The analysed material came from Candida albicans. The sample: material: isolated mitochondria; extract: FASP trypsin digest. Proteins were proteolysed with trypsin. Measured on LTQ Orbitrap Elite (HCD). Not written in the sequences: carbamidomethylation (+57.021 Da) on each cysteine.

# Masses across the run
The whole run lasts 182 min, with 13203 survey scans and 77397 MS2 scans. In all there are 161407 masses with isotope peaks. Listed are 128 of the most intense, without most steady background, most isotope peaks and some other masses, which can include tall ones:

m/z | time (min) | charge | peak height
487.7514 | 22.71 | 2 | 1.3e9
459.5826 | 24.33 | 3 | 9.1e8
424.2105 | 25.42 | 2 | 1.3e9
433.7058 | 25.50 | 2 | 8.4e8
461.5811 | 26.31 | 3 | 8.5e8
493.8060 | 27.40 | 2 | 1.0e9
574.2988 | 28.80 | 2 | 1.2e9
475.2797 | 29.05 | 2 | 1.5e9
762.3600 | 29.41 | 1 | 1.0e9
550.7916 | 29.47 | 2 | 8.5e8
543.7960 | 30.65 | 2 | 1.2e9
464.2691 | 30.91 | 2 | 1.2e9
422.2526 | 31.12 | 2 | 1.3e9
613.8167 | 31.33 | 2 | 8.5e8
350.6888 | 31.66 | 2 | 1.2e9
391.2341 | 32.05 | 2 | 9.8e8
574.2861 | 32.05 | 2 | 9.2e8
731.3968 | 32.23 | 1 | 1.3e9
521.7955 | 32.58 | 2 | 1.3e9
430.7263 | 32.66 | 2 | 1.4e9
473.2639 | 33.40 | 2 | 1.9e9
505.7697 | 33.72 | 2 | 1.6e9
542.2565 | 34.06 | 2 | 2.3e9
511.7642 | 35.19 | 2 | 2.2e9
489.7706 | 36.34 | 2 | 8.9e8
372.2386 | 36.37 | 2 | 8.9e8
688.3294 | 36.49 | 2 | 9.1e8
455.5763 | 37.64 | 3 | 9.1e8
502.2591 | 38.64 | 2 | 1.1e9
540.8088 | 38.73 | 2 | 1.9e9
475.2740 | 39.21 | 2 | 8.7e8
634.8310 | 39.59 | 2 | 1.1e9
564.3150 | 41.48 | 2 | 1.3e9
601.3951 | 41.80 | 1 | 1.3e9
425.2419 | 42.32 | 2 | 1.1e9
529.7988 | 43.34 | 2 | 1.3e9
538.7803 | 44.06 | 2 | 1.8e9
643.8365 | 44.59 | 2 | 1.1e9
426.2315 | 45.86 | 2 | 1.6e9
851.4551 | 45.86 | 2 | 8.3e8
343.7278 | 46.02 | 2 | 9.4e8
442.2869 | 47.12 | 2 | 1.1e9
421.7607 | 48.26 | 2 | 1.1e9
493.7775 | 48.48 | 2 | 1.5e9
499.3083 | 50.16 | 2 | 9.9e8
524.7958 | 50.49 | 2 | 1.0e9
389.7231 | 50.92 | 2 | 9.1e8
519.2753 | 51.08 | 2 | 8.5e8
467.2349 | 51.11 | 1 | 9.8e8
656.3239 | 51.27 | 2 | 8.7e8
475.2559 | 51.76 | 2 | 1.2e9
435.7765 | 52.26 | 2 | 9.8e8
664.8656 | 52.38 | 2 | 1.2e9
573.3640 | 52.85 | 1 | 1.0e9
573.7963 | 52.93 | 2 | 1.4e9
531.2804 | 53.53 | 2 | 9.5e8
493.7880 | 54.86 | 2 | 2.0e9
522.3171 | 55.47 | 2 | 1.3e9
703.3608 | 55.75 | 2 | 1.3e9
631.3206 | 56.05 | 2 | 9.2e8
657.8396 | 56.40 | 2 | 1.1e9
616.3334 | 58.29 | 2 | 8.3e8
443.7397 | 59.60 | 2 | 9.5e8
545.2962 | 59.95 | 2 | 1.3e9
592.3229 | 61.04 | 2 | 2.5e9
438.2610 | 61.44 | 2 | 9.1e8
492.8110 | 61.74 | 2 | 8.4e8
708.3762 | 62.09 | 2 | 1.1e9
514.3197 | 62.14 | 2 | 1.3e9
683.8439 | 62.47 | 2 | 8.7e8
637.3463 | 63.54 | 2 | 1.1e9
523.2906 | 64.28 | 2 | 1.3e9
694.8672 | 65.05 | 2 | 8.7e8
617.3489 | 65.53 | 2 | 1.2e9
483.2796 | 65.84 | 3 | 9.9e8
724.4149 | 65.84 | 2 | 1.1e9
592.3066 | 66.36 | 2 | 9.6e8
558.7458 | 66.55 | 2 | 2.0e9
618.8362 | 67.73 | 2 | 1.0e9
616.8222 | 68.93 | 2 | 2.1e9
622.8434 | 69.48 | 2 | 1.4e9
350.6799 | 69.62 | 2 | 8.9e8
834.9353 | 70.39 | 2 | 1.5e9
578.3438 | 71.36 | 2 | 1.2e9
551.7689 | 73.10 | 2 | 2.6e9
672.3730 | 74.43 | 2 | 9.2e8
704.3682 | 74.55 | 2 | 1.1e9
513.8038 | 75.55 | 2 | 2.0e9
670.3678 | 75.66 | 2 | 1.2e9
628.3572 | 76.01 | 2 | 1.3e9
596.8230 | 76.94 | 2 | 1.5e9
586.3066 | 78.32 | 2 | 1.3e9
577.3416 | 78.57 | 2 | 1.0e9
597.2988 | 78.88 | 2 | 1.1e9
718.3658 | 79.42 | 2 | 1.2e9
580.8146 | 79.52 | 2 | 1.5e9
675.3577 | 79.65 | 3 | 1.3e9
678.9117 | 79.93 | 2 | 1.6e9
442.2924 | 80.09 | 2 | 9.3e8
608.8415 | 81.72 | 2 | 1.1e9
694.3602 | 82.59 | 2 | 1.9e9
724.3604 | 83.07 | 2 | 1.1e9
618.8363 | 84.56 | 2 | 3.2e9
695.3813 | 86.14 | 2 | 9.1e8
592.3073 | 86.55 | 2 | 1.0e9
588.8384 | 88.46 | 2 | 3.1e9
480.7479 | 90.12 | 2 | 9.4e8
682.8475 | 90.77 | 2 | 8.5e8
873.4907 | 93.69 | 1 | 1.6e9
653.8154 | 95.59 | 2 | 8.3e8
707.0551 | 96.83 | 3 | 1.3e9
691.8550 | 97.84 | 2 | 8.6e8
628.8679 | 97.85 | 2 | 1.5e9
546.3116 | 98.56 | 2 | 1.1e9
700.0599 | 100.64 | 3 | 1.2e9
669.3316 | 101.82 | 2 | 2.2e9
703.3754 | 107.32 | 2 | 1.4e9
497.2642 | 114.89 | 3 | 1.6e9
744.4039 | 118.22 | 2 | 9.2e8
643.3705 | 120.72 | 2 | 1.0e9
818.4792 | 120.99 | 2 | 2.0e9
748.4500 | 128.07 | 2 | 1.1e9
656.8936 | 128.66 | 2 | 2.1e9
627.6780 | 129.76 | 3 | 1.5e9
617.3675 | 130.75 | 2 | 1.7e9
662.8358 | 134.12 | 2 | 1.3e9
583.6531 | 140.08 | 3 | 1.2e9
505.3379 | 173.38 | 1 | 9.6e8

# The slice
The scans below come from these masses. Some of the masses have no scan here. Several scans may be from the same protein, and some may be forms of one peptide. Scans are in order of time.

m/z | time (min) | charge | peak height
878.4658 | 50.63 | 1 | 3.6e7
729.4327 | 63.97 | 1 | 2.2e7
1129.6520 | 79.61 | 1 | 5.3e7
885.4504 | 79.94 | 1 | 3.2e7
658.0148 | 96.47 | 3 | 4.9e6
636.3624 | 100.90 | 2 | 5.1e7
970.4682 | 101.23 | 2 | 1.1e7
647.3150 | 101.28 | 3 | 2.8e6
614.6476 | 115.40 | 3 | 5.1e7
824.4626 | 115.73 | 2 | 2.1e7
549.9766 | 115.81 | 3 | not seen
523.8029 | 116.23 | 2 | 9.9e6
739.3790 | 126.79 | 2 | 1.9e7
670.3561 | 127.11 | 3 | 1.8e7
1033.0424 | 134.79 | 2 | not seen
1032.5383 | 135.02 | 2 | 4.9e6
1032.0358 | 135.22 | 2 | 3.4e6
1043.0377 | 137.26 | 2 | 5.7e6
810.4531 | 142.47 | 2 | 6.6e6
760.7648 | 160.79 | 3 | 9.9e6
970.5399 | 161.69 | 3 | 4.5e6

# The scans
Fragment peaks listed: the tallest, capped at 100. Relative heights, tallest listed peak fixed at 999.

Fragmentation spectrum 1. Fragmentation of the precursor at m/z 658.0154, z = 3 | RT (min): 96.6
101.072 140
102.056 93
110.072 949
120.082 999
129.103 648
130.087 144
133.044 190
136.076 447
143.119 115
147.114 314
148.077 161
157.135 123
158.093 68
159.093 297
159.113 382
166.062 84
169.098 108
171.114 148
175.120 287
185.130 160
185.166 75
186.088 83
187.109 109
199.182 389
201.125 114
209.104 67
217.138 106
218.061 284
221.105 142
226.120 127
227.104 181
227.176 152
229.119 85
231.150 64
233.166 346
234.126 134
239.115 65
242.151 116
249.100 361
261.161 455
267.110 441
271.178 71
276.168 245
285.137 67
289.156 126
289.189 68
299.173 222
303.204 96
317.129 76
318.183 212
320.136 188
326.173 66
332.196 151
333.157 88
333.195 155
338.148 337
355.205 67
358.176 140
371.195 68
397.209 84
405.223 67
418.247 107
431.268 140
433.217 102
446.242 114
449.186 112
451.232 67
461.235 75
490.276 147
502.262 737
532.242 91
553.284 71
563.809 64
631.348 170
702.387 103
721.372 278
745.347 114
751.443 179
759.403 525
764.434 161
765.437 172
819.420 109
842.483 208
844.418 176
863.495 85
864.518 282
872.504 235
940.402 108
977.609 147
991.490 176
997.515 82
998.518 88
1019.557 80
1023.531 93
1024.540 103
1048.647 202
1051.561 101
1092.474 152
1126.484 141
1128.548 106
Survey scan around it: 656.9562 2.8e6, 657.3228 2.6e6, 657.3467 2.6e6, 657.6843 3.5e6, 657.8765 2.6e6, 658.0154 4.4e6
What each peak is: F immonium (120.082), H immonium (110.072), y(4) (502.262), y(1) (175.120), y(2) (276.168), b(8) (842.483), y(8) (991.490), y(7) (844.418), b(3) (333.195), b(9) 2+ (490.276), Q immonium (101.072), y(6) (745.347), y(14) 2+ (819.420), b(2)-NH3 (169.098), y(9) (1128.548), E immonium (102.056), internal PEVA (397.209), y(1)-NH3 (158.093), internal PEV (326.173), b(10) 2+ (563.809)
Best candidate: KGFPEVALHFVQDPETR isolated at M+2
Estimated confidence: secure

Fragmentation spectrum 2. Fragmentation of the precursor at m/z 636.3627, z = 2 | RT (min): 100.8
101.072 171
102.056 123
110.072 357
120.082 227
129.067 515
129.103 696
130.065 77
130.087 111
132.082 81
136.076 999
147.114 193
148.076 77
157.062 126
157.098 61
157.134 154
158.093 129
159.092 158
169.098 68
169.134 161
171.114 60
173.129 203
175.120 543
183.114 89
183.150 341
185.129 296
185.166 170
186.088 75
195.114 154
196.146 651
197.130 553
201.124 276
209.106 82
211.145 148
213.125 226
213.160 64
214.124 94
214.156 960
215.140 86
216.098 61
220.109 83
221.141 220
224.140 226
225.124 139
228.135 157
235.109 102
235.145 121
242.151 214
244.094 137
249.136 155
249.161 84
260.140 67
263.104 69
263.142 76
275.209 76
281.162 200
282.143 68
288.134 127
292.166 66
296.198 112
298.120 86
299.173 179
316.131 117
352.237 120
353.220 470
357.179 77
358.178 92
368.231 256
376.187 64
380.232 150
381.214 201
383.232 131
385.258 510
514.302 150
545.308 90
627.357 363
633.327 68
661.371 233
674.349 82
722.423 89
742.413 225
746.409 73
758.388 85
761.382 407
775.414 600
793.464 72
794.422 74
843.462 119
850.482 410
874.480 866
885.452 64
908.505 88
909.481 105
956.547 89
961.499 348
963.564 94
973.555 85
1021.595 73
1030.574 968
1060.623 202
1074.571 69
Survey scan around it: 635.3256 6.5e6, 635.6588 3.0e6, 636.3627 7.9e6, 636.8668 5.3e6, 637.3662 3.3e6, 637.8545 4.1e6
What each peak is: y(9) (1030.574), a(2) (214.156), y(7) (874.480), y(6) (775.414), y(1) (175.120), y(3) (385.258), p-H2O 2+ (627.357), y(3)-NH3 (368.231), y(5) (661.371), F immonium (120.082), b(2)-H2O (224.140), b(2) (242.151), b(4)-NH3 (381.214), b(3)-H2O (281.162), b(3) (299.173), a(1) (101.072), b(4)-H2O (380.232), y(4) (514.302), b(2)-NH3 (225.124), y(1)-NH3 (158.093), E immonium (102.056), y(8) (973.555), y(6)-NH3 (758.388), b(3)-NH3 (282.143)
Best candidate: QIGVVNFEPLR
Estimated confidence: secure

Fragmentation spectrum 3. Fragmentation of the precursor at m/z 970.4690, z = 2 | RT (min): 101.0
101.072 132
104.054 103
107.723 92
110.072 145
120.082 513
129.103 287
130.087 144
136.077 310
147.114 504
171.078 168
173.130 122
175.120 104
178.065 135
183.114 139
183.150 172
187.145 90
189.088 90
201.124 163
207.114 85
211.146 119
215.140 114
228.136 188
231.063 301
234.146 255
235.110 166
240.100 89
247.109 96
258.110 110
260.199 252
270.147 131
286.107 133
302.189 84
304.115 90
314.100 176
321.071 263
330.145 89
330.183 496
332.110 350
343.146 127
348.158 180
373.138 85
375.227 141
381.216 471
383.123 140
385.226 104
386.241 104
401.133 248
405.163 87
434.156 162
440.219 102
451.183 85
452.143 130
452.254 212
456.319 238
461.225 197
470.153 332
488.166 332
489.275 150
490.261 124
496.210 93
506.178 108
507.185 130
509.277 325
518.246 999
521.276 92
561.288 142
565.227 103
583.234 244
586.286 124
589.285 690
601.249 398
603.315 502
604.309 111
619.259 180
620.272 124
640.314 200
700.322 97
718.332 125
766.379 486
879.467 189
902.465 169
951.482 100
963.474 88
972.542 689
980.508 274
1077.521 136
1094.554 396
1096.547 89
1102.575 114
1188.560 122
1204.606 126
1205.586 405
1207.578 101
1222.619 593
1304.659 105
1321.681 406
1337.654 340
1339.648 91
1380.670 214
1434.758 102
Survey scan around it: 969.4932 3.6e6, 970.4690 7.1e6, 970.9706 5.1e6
What each peak is: y(10) (1222.619), y(1) (147.114), y(5) (603.315), y(6) (766.379), y(11) (1321.681), y(10)-NH3 (1205.586), b(6)-H2O (601.249), y(9) (1094.554), b(3) (332.110), b(5)-H2O (488.166), Y immonium (136.077), b(2) (231.063), y(1)-H2O (129.103), y(8) (980.508), y(2) (260.199), b(4)-H2O (401.133), y(7) (879.467), b(6) (619.259), b(3)-H2O (314.100), y(4) (489.275), y(1)-NH3 (130.087), y(3) (375.227), y(9)-NH3 (1077.521), Q immonium (101.072), internal YNND (507.185), y(10)-H2O (1204.606), b(7) (718.332), y(5)-NH3 (586.286), b(5) (506.178), y(11)-NH3 (1304.659), y(12) (1434.758), b(7)-H2O (700.322), a(3) (304.115), y(8)-NH3 (963.474)
Best candidate: DDTSSLVQNTLYNNDIK
Estimated confidence: secure

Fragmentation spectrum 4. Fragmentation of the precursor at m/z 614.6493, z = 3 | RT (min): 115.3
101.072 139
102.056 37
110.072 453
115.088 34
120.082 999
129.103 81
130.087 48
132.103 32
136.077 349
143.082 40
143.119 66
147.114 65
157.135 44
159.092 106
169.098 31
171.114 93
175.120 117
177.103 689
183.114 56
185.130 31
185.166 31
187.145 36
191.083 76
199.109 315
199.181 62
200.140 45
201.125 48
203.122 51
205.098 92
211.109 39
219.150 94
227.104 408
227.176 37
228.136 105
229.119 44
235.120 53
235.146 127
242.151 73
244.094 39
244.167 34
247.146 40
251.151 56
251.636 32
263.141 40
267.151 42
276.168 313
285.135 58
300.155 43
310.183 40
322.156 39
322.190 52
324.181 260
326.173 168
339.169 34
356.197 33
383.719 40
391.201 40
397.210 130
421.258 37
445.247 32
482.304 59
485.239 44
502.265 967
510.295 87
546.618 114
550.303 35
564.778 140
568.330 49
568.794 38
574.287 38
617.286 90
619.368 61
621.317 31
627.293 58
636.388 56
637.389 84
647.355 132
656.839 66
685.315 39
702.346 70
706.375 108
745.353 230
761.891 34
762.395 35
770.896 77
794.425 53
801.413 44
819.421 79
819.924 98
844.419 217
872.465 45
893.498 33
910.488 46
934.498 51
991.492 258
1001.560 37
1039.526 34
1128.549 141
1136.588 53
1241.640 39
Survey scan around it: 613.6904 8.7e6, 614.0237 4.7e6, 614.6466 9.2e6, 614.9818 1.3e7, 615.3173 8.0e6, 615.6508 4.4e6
What each peak is: F immonium (120.082), y(4) (502.265), a(2) (177.103), H immonium (110.072), internal PE (227.104), internal PE-CO (199.109), y(2) (276.168), y(8) (991.492), y(6) (745.353), y(7) (844.419), internal PEV (326.173), y(9) (1128.549), y(9) 2+ (564.778), Q immonium (101.072), internal PEVALH (647.355), internal PEVA (397.210), y(1) (175.120), y(14) 3+ (546.618), y(12) 2+ (706.375), internal VQ (228.136), y(14) 2+ M+1 (819.924), internal FV-CO (219.150), internal VA (171.114), b(2) (205.098), internal PEVAL (510.295), y(14) 2+ (819.421), y(13) 2+ (770.896), internal VA-CO (143.119), y(11) 2+ (656.839), internal HF (285.135), internal LH (251.151), internal ALH (322.190), internal EV-CO (201.125), internal VQ-CO (200.140), internal EV (229.119), y(4)-NH3 (485.239), internal AL-CO (157.135), internal EVA (300.155), internal FV (247.146), y(10) (1241.640), internal QD (244.094), internal EV-H2O (211.109), E immonium (102.056), internal VALH (421.258), y(13)-H2O 2+ M+1 (762.395), y(13)-H2O 2+ (761.891), y(4) 2+ (251.636), internal AL (185.130), y(10) 2+ (621.317)
Best candidate: GFPEVALHFVQDPETR
Estimated confidence: secure

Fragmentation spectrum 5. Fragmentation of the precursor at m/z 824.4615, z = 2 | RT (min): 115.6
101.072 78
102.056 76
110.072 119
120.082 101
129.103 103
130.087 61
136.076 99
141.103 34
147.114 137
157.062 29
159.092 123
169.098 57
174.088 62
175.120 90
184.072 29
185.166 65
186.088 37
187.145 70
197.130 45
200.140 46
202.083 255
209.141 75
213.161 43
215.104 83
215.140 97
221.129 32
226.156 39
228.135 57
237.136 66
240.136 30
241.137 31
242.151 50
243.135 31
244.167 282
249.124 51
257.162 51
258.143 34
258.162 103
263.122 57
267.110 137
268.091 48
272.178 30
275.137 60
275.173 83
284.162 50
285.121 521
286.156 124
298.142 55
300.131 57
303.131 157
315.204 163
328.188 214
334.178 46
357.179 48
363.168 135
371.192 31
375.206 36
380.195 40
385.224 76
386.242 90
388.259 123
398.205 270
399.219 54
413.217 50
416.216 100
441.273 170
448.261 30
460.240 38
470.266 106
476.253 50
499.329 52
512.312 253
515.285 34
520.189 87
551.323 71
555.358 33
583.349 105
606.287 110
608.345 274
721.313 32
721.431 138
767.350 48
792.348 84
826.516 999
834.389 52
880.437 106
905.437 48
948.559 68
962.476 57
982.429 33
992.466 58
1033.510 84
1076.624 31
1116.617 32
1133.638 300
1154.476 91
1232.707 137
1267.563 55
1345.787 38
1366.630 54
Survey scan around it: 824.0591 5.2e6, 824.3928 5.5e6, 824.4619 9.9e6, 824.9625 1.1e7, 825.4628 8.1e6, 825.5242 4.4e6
What each peak is: b(3)-H2O (285.121), y(10) (1133.638), y(5) (608.345), b(4)-H2O (398.205), b(2) (202.083), b(3) (303.131), y(6) (721.431), y(11) (1232.707), y(1) (147.114), y(3) (388.259), y(1)-H2O (129.103), b(4) (416.216), Y immonium (136.076), y(2) (275.173), Q immonium (101.072), y(4) (551.323), y(8) (948.559), a(2) (174.088), y(1)-NH3 (130.087), a(3) (275.137), internal GQN (300.131), y(2)-H2O (257.162), internal GQNI (413.217), internal IGY (334.178), y(12) (1345.787), y(2)-NH3 (258.143), b(5) (515.285), y(10)-NH3 (1116.617), y(9) (1076.624), b(2)-H2O (184.072)
Best candidate: NSTLVGQNIIGYLQK
Estimated confidence: secure
Probable co-eluting peptide: TGWLDHGIPAEATESIADHMYR, charge 3, m/z 824.06; its peaks: y(1) (175.120), y(4) (606.287), y(5) (721.313), b(7) (767.350), y(6) (792.348), b(8) (880.437), y(7) (905.437), y(8) (992.466)

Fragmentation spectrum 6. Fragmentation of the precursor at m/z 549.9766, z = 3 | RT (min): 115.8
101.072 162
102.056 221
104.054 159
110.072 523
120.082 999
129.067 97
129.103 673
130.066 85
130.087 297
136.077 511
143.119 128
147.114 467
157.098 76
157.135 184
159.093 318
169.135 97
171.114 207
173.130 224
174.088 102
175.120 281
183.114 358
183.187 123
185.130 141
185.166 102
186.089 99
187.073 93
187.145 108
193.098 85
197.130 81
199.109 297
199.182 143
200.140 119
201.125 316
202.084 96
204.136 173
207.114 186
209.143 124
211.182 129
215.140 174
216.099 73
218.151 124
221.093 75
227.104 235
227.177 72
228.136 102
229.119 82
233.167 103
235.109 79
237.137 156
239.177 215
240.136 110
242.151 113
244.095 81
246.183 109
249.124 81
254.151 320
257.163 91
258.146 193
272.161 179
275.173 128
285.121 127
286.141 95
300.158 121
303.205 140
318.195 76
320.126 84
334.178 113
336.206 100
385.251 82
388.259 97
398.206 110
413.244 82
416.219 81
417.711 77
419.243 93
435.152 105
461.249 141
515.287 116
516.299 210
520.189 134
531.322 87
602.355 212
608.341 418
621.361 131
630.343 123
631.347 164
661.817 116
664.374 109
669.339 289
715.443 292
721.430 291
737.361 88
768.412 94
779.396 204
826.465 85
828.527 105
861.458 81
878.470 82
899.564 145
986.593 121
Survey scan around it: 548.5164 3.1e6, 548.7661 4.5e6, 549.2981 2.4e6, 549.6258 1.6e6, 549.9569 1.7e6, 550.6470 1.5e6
Same neutral mass as scan 5, at another charge and at about the same time. The peaks in common include that scan's b(2), b(4), b(5), y(1), y(2), y(3), y(5) and y(6).
What each peak is: y(1)-H2O (129.103), Y immonium (136.077), y(1) (147.114), y(5) (608.341), y(1)-NH3 (130.087), y(6) (721.430), y(2)-NH3 (258.146), Q immonium (101.072), y(2) (275.173), b(3)-H2O (285.121), b(5) (515.287), b(4)-H2O (398.206), a(2) (174.088), y(3) (388.259), b(2) (202.084), y(2)-H2O (257.163), b(4) (416.219)
Best candidate: NSTLVGQNIIGYLQK
Estimated confidence: secure
Probable co-eluting peptide: LSALLADIVGK, charge 2, m/z 550.34; its peaks: b(2) (201.125), y(2) (204.136), b(3) (272.161), y(3) (303.205), y(5) (531.322), y(6) (602.355), y(7) (715.443), y(8) (828.527), y(9) (899.564), y(10) (986.593)

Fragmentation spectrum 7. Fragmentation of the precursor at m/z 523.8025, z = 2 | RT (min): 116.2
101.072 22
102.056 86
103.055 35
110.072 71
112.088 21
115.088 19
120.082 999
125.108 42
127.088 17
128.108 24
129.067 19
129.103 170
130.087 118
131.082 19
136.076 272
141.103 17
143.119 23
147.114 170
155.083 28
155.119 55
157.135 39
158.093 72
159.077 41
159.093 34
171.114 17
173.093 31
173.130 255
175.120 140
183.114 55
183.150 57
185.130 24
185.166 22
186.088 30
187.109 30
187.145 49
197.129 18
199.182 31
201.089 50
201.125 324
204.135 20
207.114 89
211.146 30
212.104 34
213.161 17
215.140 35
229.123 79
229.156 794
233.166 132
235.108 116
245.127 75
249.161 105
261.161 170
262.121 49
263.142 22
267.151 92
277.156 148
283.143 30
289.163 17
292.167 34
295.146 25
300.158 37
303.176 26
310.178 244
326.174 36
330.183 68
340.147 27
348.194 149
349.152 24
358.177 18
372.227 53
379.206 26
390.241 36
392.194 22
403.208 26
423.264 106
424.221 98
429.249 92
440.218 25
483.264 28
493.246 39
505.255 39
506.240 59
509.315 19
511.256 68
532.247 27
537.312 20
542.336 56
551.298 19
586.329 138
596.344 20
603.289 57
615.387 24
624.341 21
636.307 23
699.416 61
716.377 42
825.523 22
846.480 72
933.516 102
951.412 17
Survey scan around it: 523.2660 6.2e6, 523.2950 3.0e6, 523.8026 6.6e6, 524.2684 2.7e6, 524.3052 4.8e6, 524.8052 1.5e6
What each peak is: F immonium (120.082), b(2) (201.125), Y immonium (136.076), a(2) (173.130), y(2) (310.178), internal FL (261.161), y(1) (147.114), y(1)-H2O (129.103), b(3) (348.194), internal LY (277.156), y(4) (586.329), internal FL-CO (233.166), y(1)-NH3 (130.087), internal SF (235.108), y(3) (423.264), internal LY-CO (249.161), y(7) (933.516), internal SF-CO (207.114), y(6) (846.480), internal SFLY (511.256), b(3)-H2O (330.183), y(5) (699.416), b(2)-H2O (183.114), internal LYL (390.241), y(2)-H2O (292.167), internal YLY (440.218), b(5) (624.341), internal FLYL (537.312), a(5) (596.344)
Best candidate: LSFLYLYK
Estimated confidence: secure

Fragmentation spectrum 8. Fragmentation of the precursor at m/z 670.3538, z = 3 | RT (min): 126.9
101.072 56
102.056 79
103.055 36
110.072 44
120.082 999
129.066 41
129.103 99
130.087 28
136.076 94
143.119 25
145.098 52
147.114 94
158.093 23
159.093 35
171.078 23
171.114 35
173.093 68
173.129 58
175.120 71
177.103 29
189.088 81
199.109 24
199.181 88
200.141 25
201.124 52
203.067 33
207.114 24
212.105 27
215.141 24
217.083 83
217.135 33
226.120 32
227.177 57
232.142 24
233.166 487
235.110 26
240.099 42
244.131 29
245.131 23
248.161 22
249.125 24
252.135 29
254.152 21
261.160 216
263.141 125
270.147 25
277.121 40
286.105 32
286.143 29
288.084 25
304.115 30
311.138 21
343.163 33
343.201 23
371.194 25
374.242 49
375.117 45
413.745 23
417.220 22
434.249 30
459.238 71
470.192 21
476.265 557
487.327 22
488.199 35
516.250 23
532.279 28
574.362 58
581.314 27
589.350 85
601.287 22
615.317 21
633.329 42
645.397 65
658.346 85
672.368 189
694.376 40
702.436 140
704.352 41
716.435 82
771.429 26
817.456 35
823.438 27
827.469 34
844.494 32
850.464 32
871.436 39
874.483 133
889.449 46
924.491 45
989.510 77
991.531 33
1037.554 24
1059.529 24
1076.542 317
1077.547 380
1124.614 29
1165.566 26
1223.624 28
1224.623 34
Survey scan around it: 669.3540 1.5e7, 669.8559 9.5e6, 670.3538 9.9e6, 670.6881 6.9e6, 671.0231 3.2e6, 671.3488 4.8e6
What each peak is: F immonium (120.082), y(2) (261.160), y(1)-H2O (129.103), Y immonium (136.076), y(1) (147.114), y(7) (716.435), E immonium (102.056), y(6) (645.397), y(5) (574.362), Q immonium (101.072), y(3) (374.242), b(10) (889.449), b(6) (633.329), b(10)-H2O (871.436), a(2) (171.114), y(8)-NH3 (827.469), y(8) (844.494), y(2)-NH3 (244.131), b(3)-H2O (252.135), y(1)-NH3 (130.087), internal PATYV (532.279), b(12) (1165.566), b(4) (371.194), b(3) (270.147), b(2) (199.109), b(5)-H2O (516.250), a(4) (343.201), y(8)-H2O 2+ (413.745), y(4) (487.327), b(6)-H2O (615.317)
Best candidate: TPATYVAAGGFEQAASLLNK
Estimated confidence: secure
Probable co-eluting peptide: LFSDGDLIPFGR, charge 2, m/z 668.85; its peaks: y(1) (175.120), y(2) (232.142), y(4) (476.265), y(5) (589.350), y(6) (702.436), y(7) (817.456), y(8) (874.483), y(9) (989.510), y(10) (1076.542)

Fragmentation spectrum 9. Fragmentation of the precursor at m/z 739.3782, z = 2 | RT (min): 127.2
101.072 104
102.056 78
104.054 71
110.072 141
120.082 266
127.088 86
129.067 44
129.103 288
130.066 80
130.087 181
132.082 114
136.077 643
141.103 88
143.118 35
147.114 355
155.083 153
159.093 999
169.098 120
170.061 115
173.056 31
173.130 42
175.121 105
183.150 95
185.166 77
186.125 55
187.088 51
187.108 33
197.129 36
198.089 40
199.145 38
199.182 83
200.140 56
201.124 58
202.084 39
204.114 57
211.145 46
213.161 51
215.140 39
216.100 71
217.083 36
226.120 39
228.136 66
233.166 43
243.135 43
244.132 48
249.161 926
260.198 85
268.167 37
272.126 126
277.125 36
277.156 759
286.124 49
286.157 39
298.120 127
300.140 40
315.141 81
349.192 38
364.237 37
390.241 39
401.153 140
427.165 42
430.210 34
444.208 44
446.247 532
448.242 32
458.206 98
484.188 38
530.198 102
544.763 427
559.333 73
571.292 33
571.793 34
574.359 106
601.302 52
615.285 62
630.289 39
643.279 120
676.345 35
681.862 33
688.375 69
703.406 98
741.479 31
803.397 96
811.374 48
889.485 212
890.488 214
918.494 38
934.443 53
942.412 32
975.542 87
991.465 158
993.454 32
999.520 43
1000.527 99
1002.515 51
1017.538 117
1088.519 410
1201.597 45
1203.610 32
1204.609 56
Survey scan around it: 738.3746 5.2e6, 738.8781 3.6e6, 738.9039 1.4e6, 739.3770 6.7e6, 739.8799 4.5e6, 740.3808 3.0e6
What each peak is: a(2) (249.161), b(2) (277.156), Y immonium (136.077), y(4) (446.247), y(10) 2+ (544.763), y(10) (1088.519), y(1) (147.114), y(1)-H2O (129.103), y(1)-NH3 (130.087), y(9) (991.465), internal PG (155.083), internal PGMD (401.153), internal PA (169.098), internal PGMDEL (643.279), internal PGMDE (530.198), y(7) (803.397), internal LP-CO (183.150), internal PA-CO (141.103), internal PG-CO (127.088), E immonium (102.056), y(5) (559.333), M immonium (104.054), y(6) (688.375), y(8) (934.443), y(11) 2+ (601.302), internal PGM (286.124), internal LP (211.145), y(11) (1201.597), internal EL (243.135), internal PAM (300.140), b(3) (390.241), internal EL-CO (215.140), y(3) (349.192), internal LPG (268.167)
Best candidate: LYLPGMDELPAMK
Estimated confidence: secure
Probable co-eluting peptide: GDVWQWESNLIK, charge 2, m/z 737.87; its peaks: b(2) (173.056), y(2) (260.198), b(3) (272.126), b(4) (458.206), y(5) (574.359), y(6) (703.406), y(7) (889.485), y(8) (1017.538)

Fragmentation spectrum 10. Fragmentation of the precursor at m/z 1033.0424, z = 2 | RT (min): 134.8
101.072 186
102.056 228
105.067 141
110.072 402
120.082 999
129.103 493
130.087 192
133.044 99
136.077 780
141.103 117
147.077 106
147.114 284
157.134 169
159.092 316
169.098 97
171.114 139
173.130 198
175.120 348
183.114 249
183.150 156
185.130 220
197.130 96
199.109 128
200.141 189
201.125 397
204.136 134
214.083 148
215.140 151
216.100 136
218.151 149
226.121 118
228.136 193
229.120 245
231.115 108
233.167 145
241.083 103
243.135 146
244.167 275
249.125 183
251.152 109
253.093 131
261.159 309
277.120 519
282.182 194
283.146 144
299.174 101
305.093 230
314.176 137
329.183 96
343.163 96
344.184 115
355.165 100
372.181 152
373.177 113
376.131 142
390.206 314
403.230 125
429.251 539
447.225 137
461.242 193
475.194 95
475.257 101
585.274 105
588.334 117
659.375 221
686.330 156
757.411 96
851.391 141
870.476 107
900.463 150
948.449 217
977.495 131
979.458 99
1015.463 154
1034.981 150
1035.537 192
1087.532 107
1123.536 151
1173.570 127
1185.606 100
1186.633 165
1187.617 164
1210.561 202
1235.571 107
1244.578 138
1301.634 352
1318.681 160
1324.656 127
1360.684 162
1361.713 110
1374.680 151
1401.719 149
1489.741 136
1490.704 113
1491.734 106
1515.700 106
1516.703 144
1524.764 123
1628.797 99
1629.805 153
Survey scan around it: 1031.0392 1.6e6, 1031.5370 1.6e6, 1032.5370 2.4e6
What each peak is: F immonium (120.082), b(2) (277.120), y(1)-H2O (129.103), y(2)-NH3 (201.125), b(3) (390.206), y(1) (147.114), E immonium (102.056), y(6) (659.375), b(4) (461.242), y(1)-NH3 (130.087), y(2)-H2O (200.141), Q immonium (101.072), a(2) (249.125), y(12) (1360.684), y(2) (218.151), internal ELA (314.176), y(13) (1489.741), y(5) (588.334), y(4) (475.257), internal QVA (299.174), C(cam) immonium (133.044), y(3)-NH3 (329.183)
Best candidate: FELALECSNLQVALEQAK isolated at M+2
Estimated confidence: secure

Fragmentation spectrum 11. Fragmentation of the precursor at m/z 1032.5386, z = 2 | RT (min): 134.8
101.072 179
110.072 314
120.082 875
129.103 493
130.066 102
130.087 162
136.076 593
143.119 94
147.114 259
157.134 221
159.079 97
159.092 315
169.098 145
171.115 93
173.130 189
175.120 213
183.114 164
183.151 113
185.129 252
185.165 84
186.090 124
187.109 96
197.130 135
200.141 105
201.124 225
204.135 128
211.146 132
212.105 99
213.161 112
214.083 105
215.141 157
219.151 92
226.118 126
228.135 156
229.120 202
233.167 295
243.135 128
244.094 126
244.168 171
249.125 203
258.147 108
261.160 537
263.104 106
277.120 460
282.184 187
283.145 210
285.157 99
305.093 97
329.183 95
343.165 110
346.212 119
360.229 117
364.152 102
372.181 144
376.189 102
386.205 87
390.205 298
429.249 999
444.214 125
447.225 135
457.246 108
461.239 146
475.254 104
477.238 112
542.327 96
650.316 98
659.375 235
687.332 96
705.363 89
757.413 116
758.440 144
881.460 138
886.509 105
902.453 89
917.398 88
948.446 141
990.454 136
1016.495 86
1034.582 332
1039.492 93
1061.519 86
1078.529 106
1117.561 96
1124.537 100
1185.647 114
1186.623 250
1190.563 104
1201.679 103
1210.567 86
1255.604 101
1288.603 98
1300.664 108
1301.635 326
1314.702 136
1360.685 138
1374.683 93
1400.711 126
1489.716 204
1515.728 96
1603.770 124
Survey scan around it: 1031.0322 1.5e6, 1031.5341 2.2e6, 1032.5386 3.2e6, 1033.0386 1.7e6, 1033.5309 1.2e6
What each peak is: F immonium (120.082), y(1)-H2O (129.103), b(2) (277.120), b(3) (390.205), y(1) (147.114), y(6) (659.375), y(2)-NH3 (201.124), y(13) (1489.716), a(2) (249.125), Q immonium (101.072), y(1)-NH3 (130.087), b(4) (461.239), y(7) (758.440), y(12) (1360.685), y(3) (346.212), y(4)-H2O (457.246), y(2)-H2O (200.141), y(8) (886.509), y(4) (475.254), b(11)-NH3 (1288.603), y(3)-NH3 (329.183)
Best candidate: FELALECSNLQVALEQAK isolated at M+1
Estimated confidence: secure

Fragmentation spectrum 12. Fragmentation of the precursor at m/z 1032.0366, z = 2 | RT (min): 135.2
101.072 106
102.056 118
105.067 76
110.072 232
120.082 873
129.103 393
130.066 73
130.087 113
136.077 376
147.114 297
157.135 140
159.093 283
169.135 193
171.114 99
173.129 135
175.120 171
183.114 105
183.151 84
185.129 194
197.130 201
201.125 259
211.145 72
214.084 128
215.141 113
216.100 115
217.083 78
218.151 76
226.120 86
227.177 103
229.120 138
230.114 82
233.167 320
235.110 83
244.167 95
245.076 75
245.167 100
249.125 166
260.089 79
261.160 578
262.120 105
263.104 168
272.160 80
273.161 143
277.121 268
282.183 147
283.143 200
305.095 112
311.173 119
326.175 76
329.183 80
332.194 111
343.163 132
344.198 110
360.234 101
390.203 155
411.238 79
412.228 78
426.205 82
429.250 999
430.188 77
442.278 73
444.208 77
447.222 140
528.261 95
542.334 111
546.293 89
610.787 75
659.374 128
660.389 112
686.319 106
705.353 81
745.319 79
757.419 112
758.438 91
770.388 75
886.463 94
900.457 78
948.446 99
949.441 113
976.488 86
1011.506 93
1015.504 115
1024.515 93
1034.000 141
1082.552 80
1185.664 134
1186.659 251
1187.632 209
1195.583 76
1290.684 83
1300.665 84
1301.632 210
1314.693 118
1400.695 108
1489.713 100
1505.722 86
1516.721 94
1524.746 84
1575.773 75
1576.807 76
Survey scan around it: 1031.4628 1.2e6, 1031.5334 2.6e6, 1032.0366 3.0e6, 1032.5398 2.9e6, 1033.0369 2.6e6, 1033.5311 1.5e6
What each peak is: F immonium (120.082), y(1)-H2O (129.103), y(1) (147.114), b(2) (277.121), y(2)-NH3 (201.125), a(2) (249.125), b(3) (390.203), y(6) (659.374), E immonium (102.056), y(1)-NH3 (130.087), Q immonium (101.072), y(13) (1489.713), y(7) (758.438), y(3)-NH3 (329.183), y(2) (218.151)
Best candidate: FELALECSNLQVALEQAK
Estimated confidence: favoured

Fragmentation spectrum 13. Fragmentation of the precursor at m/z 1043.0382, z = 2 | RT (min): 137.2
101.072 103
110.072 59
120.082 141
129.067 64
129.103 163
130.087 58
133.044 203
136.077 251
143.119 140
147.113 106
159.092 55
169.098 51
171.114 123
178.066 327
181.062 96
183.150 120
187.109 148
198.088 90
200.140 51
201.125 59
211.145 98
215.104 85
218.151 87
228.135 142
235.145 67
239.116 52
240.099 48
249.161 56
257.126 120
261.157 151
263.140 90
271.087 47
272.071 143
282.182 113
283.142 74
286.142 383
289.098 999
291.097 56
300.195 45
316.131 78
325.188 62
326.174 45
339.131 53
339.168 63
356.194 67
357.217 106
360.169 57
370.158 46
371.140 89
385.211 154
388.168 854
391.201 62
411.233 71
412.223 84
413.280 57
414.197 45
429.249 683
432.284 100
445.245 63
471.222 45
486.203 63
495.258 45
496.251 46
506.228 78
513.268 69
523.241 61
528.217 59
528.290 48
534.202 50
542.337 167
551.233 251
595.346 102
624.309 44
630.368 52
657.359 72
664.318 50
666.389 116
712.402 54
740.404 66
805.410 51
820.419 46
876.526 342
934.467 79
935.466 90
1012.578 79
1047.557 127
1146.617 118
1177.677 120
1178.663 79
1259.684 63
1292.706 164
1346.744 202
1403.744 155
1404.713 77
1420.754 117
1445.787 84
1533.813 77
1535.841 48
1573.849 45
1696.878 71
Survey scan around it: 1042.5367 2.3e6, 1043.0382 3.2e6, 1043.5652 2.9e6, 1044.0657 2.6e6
What each peak is: b(2) (289.098), b(3) (388.168), y(8) (876.526), Y immonium (136.077), b(4) (551.233), a(1) (133.044), y(12) (1292.706), y(1)-H2O (129.103), y(13)-NH3 (1403.744), b(2)-NH3 (272.071), y(11) (1177.677), y(13) (1420.754), y(6) (666.389), internal PLA (282.182), y(1) (147.113), Q immonium (101.072), y(5) (595.346), y(4) (432.284), b(3)-NH3 (371.140), y(2) (218.151), internal PLAY (445.245), internal QVY (391.201), y(2)-NH3 (201.125), y(1)-NH3 (130.087), a(3) (360.169), y(2)-H2O (200.140), b(4)-NH3 (534.202), b(5) (664.318), b(2)-H2O (271.087), b(3)-H2O (370.158), internal IQN(+0.98)G (414.197)
Best candidate: CQVYIQN(+0.98)GMLPLAYTLAK isolated at M+1
Estimated confidence: probable

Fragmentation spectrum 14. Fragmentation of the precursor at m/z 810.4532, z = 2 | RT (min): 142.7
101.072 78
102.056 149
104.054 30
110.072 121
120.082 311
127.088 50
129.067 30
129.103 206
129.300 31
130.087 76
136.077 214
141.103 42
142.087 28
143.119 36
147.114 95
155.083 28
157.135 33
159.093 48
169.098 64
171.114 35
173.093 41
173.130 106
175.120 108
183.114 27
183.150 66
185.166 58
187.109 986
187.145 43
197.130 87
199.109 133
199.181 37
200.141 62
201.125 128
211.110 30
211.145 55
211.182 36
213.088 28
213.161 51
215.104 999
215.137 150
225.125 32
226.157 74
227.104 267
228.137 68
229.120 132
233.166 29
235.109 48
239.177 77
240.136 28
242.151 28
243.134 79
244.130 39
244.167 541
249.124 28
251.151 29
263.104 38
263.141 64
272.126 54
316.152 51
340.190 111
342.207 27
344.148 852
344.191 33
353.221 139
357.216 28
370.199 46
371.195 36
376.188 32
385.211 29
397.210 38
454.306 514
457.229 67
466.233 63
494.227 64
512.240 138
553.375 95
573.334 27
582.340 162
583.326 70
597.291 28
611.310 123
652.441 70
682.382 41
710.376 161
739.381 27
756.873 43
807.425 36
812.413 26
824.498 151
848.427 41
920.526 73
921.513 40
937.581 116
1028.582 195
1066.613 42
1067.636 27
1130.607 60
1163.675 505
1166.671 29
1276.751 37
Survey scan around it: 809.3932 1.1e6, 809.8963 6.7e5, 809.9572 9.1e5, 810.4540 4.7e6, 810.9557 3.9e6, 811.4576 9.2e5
What each peak is: b(2) (215.104), a(2) (187.109), b(3) (344.148), y(2) (244.167), y(4) (454.306), y(11) (1163.675), internal PE (227.104), y(1)-H2O (129.103), y(11) 2+ (582.340), y(8) (824.498), E immonium (102.056), internal PELGD (512.240), internal PE-CO (199.109), internal VE (229.120), internal VE-CO (201.125), internal PELGDV (611.310), y(9) (937.581), internal ELP (340.190), y(1) (147.114), y(5) (553.375), internal VP (197.130), internal EL (243.134), y(1)-NH3 (130.087), y(2)-H2O (226.157), y(6) (652.441), b(4) (457.229), internal LP-CO (183.150), internal LP (211.145), internal GDV (272.126), a(3) (316.152), y(10) (1066.613), internal PELG (397.210), y(12) (1276.751), internal LG-CO (143.119), internal GDVV (371.195), internal LG (171.114), internal EL-H2O (225.125), internal VE-H2O (211.110), internal LGDV (385.211), internal VEL (342.207), y(11)-H2O 2+ (573.334)
Best candidate: DVELPELGDVVPLPK
Estimated confidence: secure

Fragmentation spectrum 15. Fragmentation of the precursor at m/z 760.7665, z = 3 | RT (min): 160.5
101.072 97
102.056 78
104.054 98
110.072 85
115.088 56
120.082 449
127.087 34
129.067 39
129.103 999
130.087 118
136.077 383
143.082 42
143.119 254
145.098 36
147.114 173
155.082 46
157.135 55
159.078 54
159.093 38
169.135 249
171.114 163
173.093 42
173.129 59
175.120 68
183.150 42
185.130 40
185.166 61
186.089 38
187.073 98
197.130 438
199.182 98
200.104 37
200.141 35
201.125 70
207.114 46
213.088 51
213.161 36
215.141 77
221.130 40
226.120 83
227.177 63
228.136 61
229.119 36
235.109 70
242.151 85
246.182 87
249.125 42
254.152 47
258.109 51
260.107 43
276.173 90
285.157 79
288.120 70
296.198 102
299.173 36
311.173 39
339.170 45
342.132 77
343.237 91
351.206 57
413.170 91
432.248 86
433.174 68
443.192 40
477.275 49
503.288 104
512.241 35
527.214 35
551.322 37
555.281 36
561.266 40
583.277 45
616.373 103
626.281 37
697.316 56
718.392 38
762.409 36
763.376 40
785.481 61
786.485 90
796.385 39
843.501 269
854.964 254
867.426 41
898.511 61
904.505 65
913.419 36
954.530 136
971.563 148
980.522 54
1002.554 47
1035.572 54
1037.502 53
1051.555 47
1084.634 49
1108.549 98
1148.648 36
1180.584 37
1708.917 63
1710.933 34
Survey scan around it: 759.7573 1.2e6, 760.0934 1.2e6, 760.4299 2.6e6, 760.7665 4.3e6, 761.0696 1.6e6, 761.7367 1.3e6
What each peak is: y(1)-H2O (129.103), F immonium (120.082), Y immonium (136.077), y(15) 2+ (854.964), y(1) (147.114), y(1)-NH3 (130.087), internal PVV (296.198), b(2) (276.173), E immonium (102.056), internal PGYD (433.174), y(16) 2+ (904.505), y(15) (1708.917), b(4)-NH3 2+ (228.136), y(3) (351.206), y(9) (1035.572), y(18) 2+ (1002.554), internal VPG (254.152), internal PGYDK (561.266), y(5) (551.322), y(10) (1148.648), b(15)-H2O (1710.933)
Best candidate: FKPVVPGYDKLEELLSLGFK isolated at M+1
Estimated confidence: favoured

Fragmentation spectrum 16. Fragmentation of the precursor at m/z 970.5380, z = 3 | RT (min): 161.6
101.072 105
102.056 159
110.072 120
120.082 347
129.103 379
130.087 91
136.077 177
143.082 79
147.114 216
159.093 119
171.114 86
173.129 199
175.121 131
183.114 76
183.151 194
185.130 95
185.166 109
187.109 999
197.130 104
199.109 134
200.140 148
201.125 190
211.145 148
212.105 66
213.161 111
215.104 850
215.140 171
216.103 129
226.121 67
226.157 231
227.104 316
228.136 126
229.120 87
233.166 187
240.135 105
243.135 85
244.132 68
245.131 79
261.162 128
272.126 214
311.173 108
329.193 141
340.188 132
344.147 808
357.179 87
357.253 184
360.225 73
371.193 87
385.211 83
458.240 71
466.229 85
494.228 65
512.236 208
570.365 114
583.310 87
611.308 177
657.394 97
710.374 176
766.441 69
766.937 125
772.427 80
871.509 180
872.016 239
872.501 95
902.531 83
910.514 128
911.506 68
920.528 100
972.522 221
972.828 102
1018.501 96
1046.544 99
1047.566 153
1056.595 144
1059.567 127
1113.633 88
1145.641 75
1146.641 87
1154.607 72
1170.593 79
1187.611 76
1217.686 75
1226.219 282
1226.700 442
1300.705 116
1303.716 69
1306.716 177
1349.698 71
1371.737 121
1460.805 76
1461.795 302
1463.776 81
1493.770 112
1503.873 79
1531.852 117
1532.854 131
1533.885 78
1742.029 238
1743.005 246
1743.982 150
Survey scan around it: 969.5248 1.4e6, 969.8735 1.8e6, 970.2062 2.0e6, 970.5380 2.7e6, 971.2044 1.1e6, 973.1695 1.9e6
What each peak is: a(2) (187.109), b(2) (215.104), b(3) (344.147), y(1)-H2O (129.103), y(16) 2+ M+1 (872.016), y(16) (1742.029), y(1) (147.114), internal GDV (272.126), internal PELGD (512.236), y(3) (357.253), y(16) 2+ (871.509), y(12) (1306.716), internal PELGDV (611.308), E immonium (102.056), y(20) 2+ (1056.595), y(5) 2+ (329.193), internal ELP (340.188), y(14) M+1 (1532.854), y(8) (910.514), y(14) 2+ M+1 (766.937), W immonium (159.093), y(14) (1531.852), y(1)-NH3 (130.087), internal GDVV (371.193), internal LGDV (385.211), y(23)-NH3 2+ (1217.686), y(14) 2+ (766.441)
Best candidate: DVELPELGDVVPLPKPIGEPVGNWPLK isolated at M+2
Estimated confidence: favoured
Competing matches: DVELPELGDVVPLPKPIGEPVGN(+0.98)WPLK isolated at M+1 (outside chance)

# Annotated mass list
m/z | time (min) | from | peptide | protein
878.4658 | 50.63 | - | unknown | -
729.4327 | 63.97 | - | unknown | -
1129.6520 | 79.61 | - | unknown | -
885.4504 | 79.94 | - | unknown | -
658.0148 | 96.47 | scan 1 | KGFPEVALHFVQDPETR isolated at M+2 | Coatomer subunit alpha (A0A1D8PJB0)
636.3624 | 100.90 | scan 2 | QIGVVNFEPLR | Coatomer subunit alpha (A0A1D8PJB0)
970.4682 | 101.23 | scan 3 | DDTSSLVQNTLYNNDIK | Coatomer subunit alpha (A0A1D8PJB0)
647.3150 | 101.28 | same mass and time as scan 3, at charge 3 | DDTSSLVQNTLYNNDIK | Coatomer subunit alpha (A0A1D8PJB0)
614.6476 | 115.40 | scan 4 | GFPEVALHFVQDPETR | Coatomer subunit alpha (A0A1D8PJB0)
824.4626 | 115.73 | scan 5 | NSTLVGQNIIGYLQK | Coatomer subunit alpha (A0A1D8PJB0)
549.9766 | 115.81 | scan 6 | NSTLVGQNIIGYLQK | Coatomer subunit alpha (A0A1D8PJB0)
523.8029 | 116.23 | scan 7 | LSFLYLYK | Coatomer subunit alpha (A0A1D8PJB0)
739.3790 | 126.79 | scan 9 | LYLPGMDELPAMK | Coatomer subunit alpha (A0A1D8PJB0)
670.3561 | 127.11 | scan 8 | TPATYVAAGGFEQAASLLNK | Coatomer subunit alpha (A0A1D8PJB0)
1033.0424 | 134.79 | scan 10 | FELALECSNLQVALEQAK isolated at M+2 | Coatomer subunit alpha (A0A1D8PJB0)
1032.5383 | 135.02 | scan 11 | FELALECSNLQVALEQAK isolated at M+1 | Coatomer subunit alpha (A0A1D8PJB0)
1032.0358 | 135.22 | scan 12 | FELALECSNLQVALEQAK (uncertain) | Coatomer subunit alpha (A0A1D8PJB0), if the peptide is right
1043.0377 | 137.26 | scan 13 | CQVYIQN(+0.98)GMLPLAYTLAK isolated at M+1 | Coatomer subunit alpha (A0A1D8PJB0)
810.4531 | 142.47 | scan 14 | DVELPELGDVVPLPK | Coatomer subunit alpha (A0A1D8PJB0)
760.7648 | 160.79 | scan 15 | FKPVVPGYDKLEELLSLGFK isolated at M+1 (uncertain) | Coatomer subunit alpha (A0A1D8PJB0), if the peptide is right
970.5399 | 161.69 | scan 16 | DVELPELGDVVPLPKPIGEPVGNWPLK isolated at M+2 (uncertain) | Coatomer subunit alpha (A0A1D8PJB0)

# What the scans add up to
- Scans 1, 2, 3, 4, 5, 6, 7, 8, 9, 10, 11, 13, 14 and 16: 12 peptides of Coatomer subunit alpha (CAALFM_C301720CA, A0A1D8PJB0). These scans cover residues 628-677, 714-721, 738-754, 757-774, 795-821, 930-960 and 972-984 of its 1221 residues. Scans 12 and 15 may belong here too.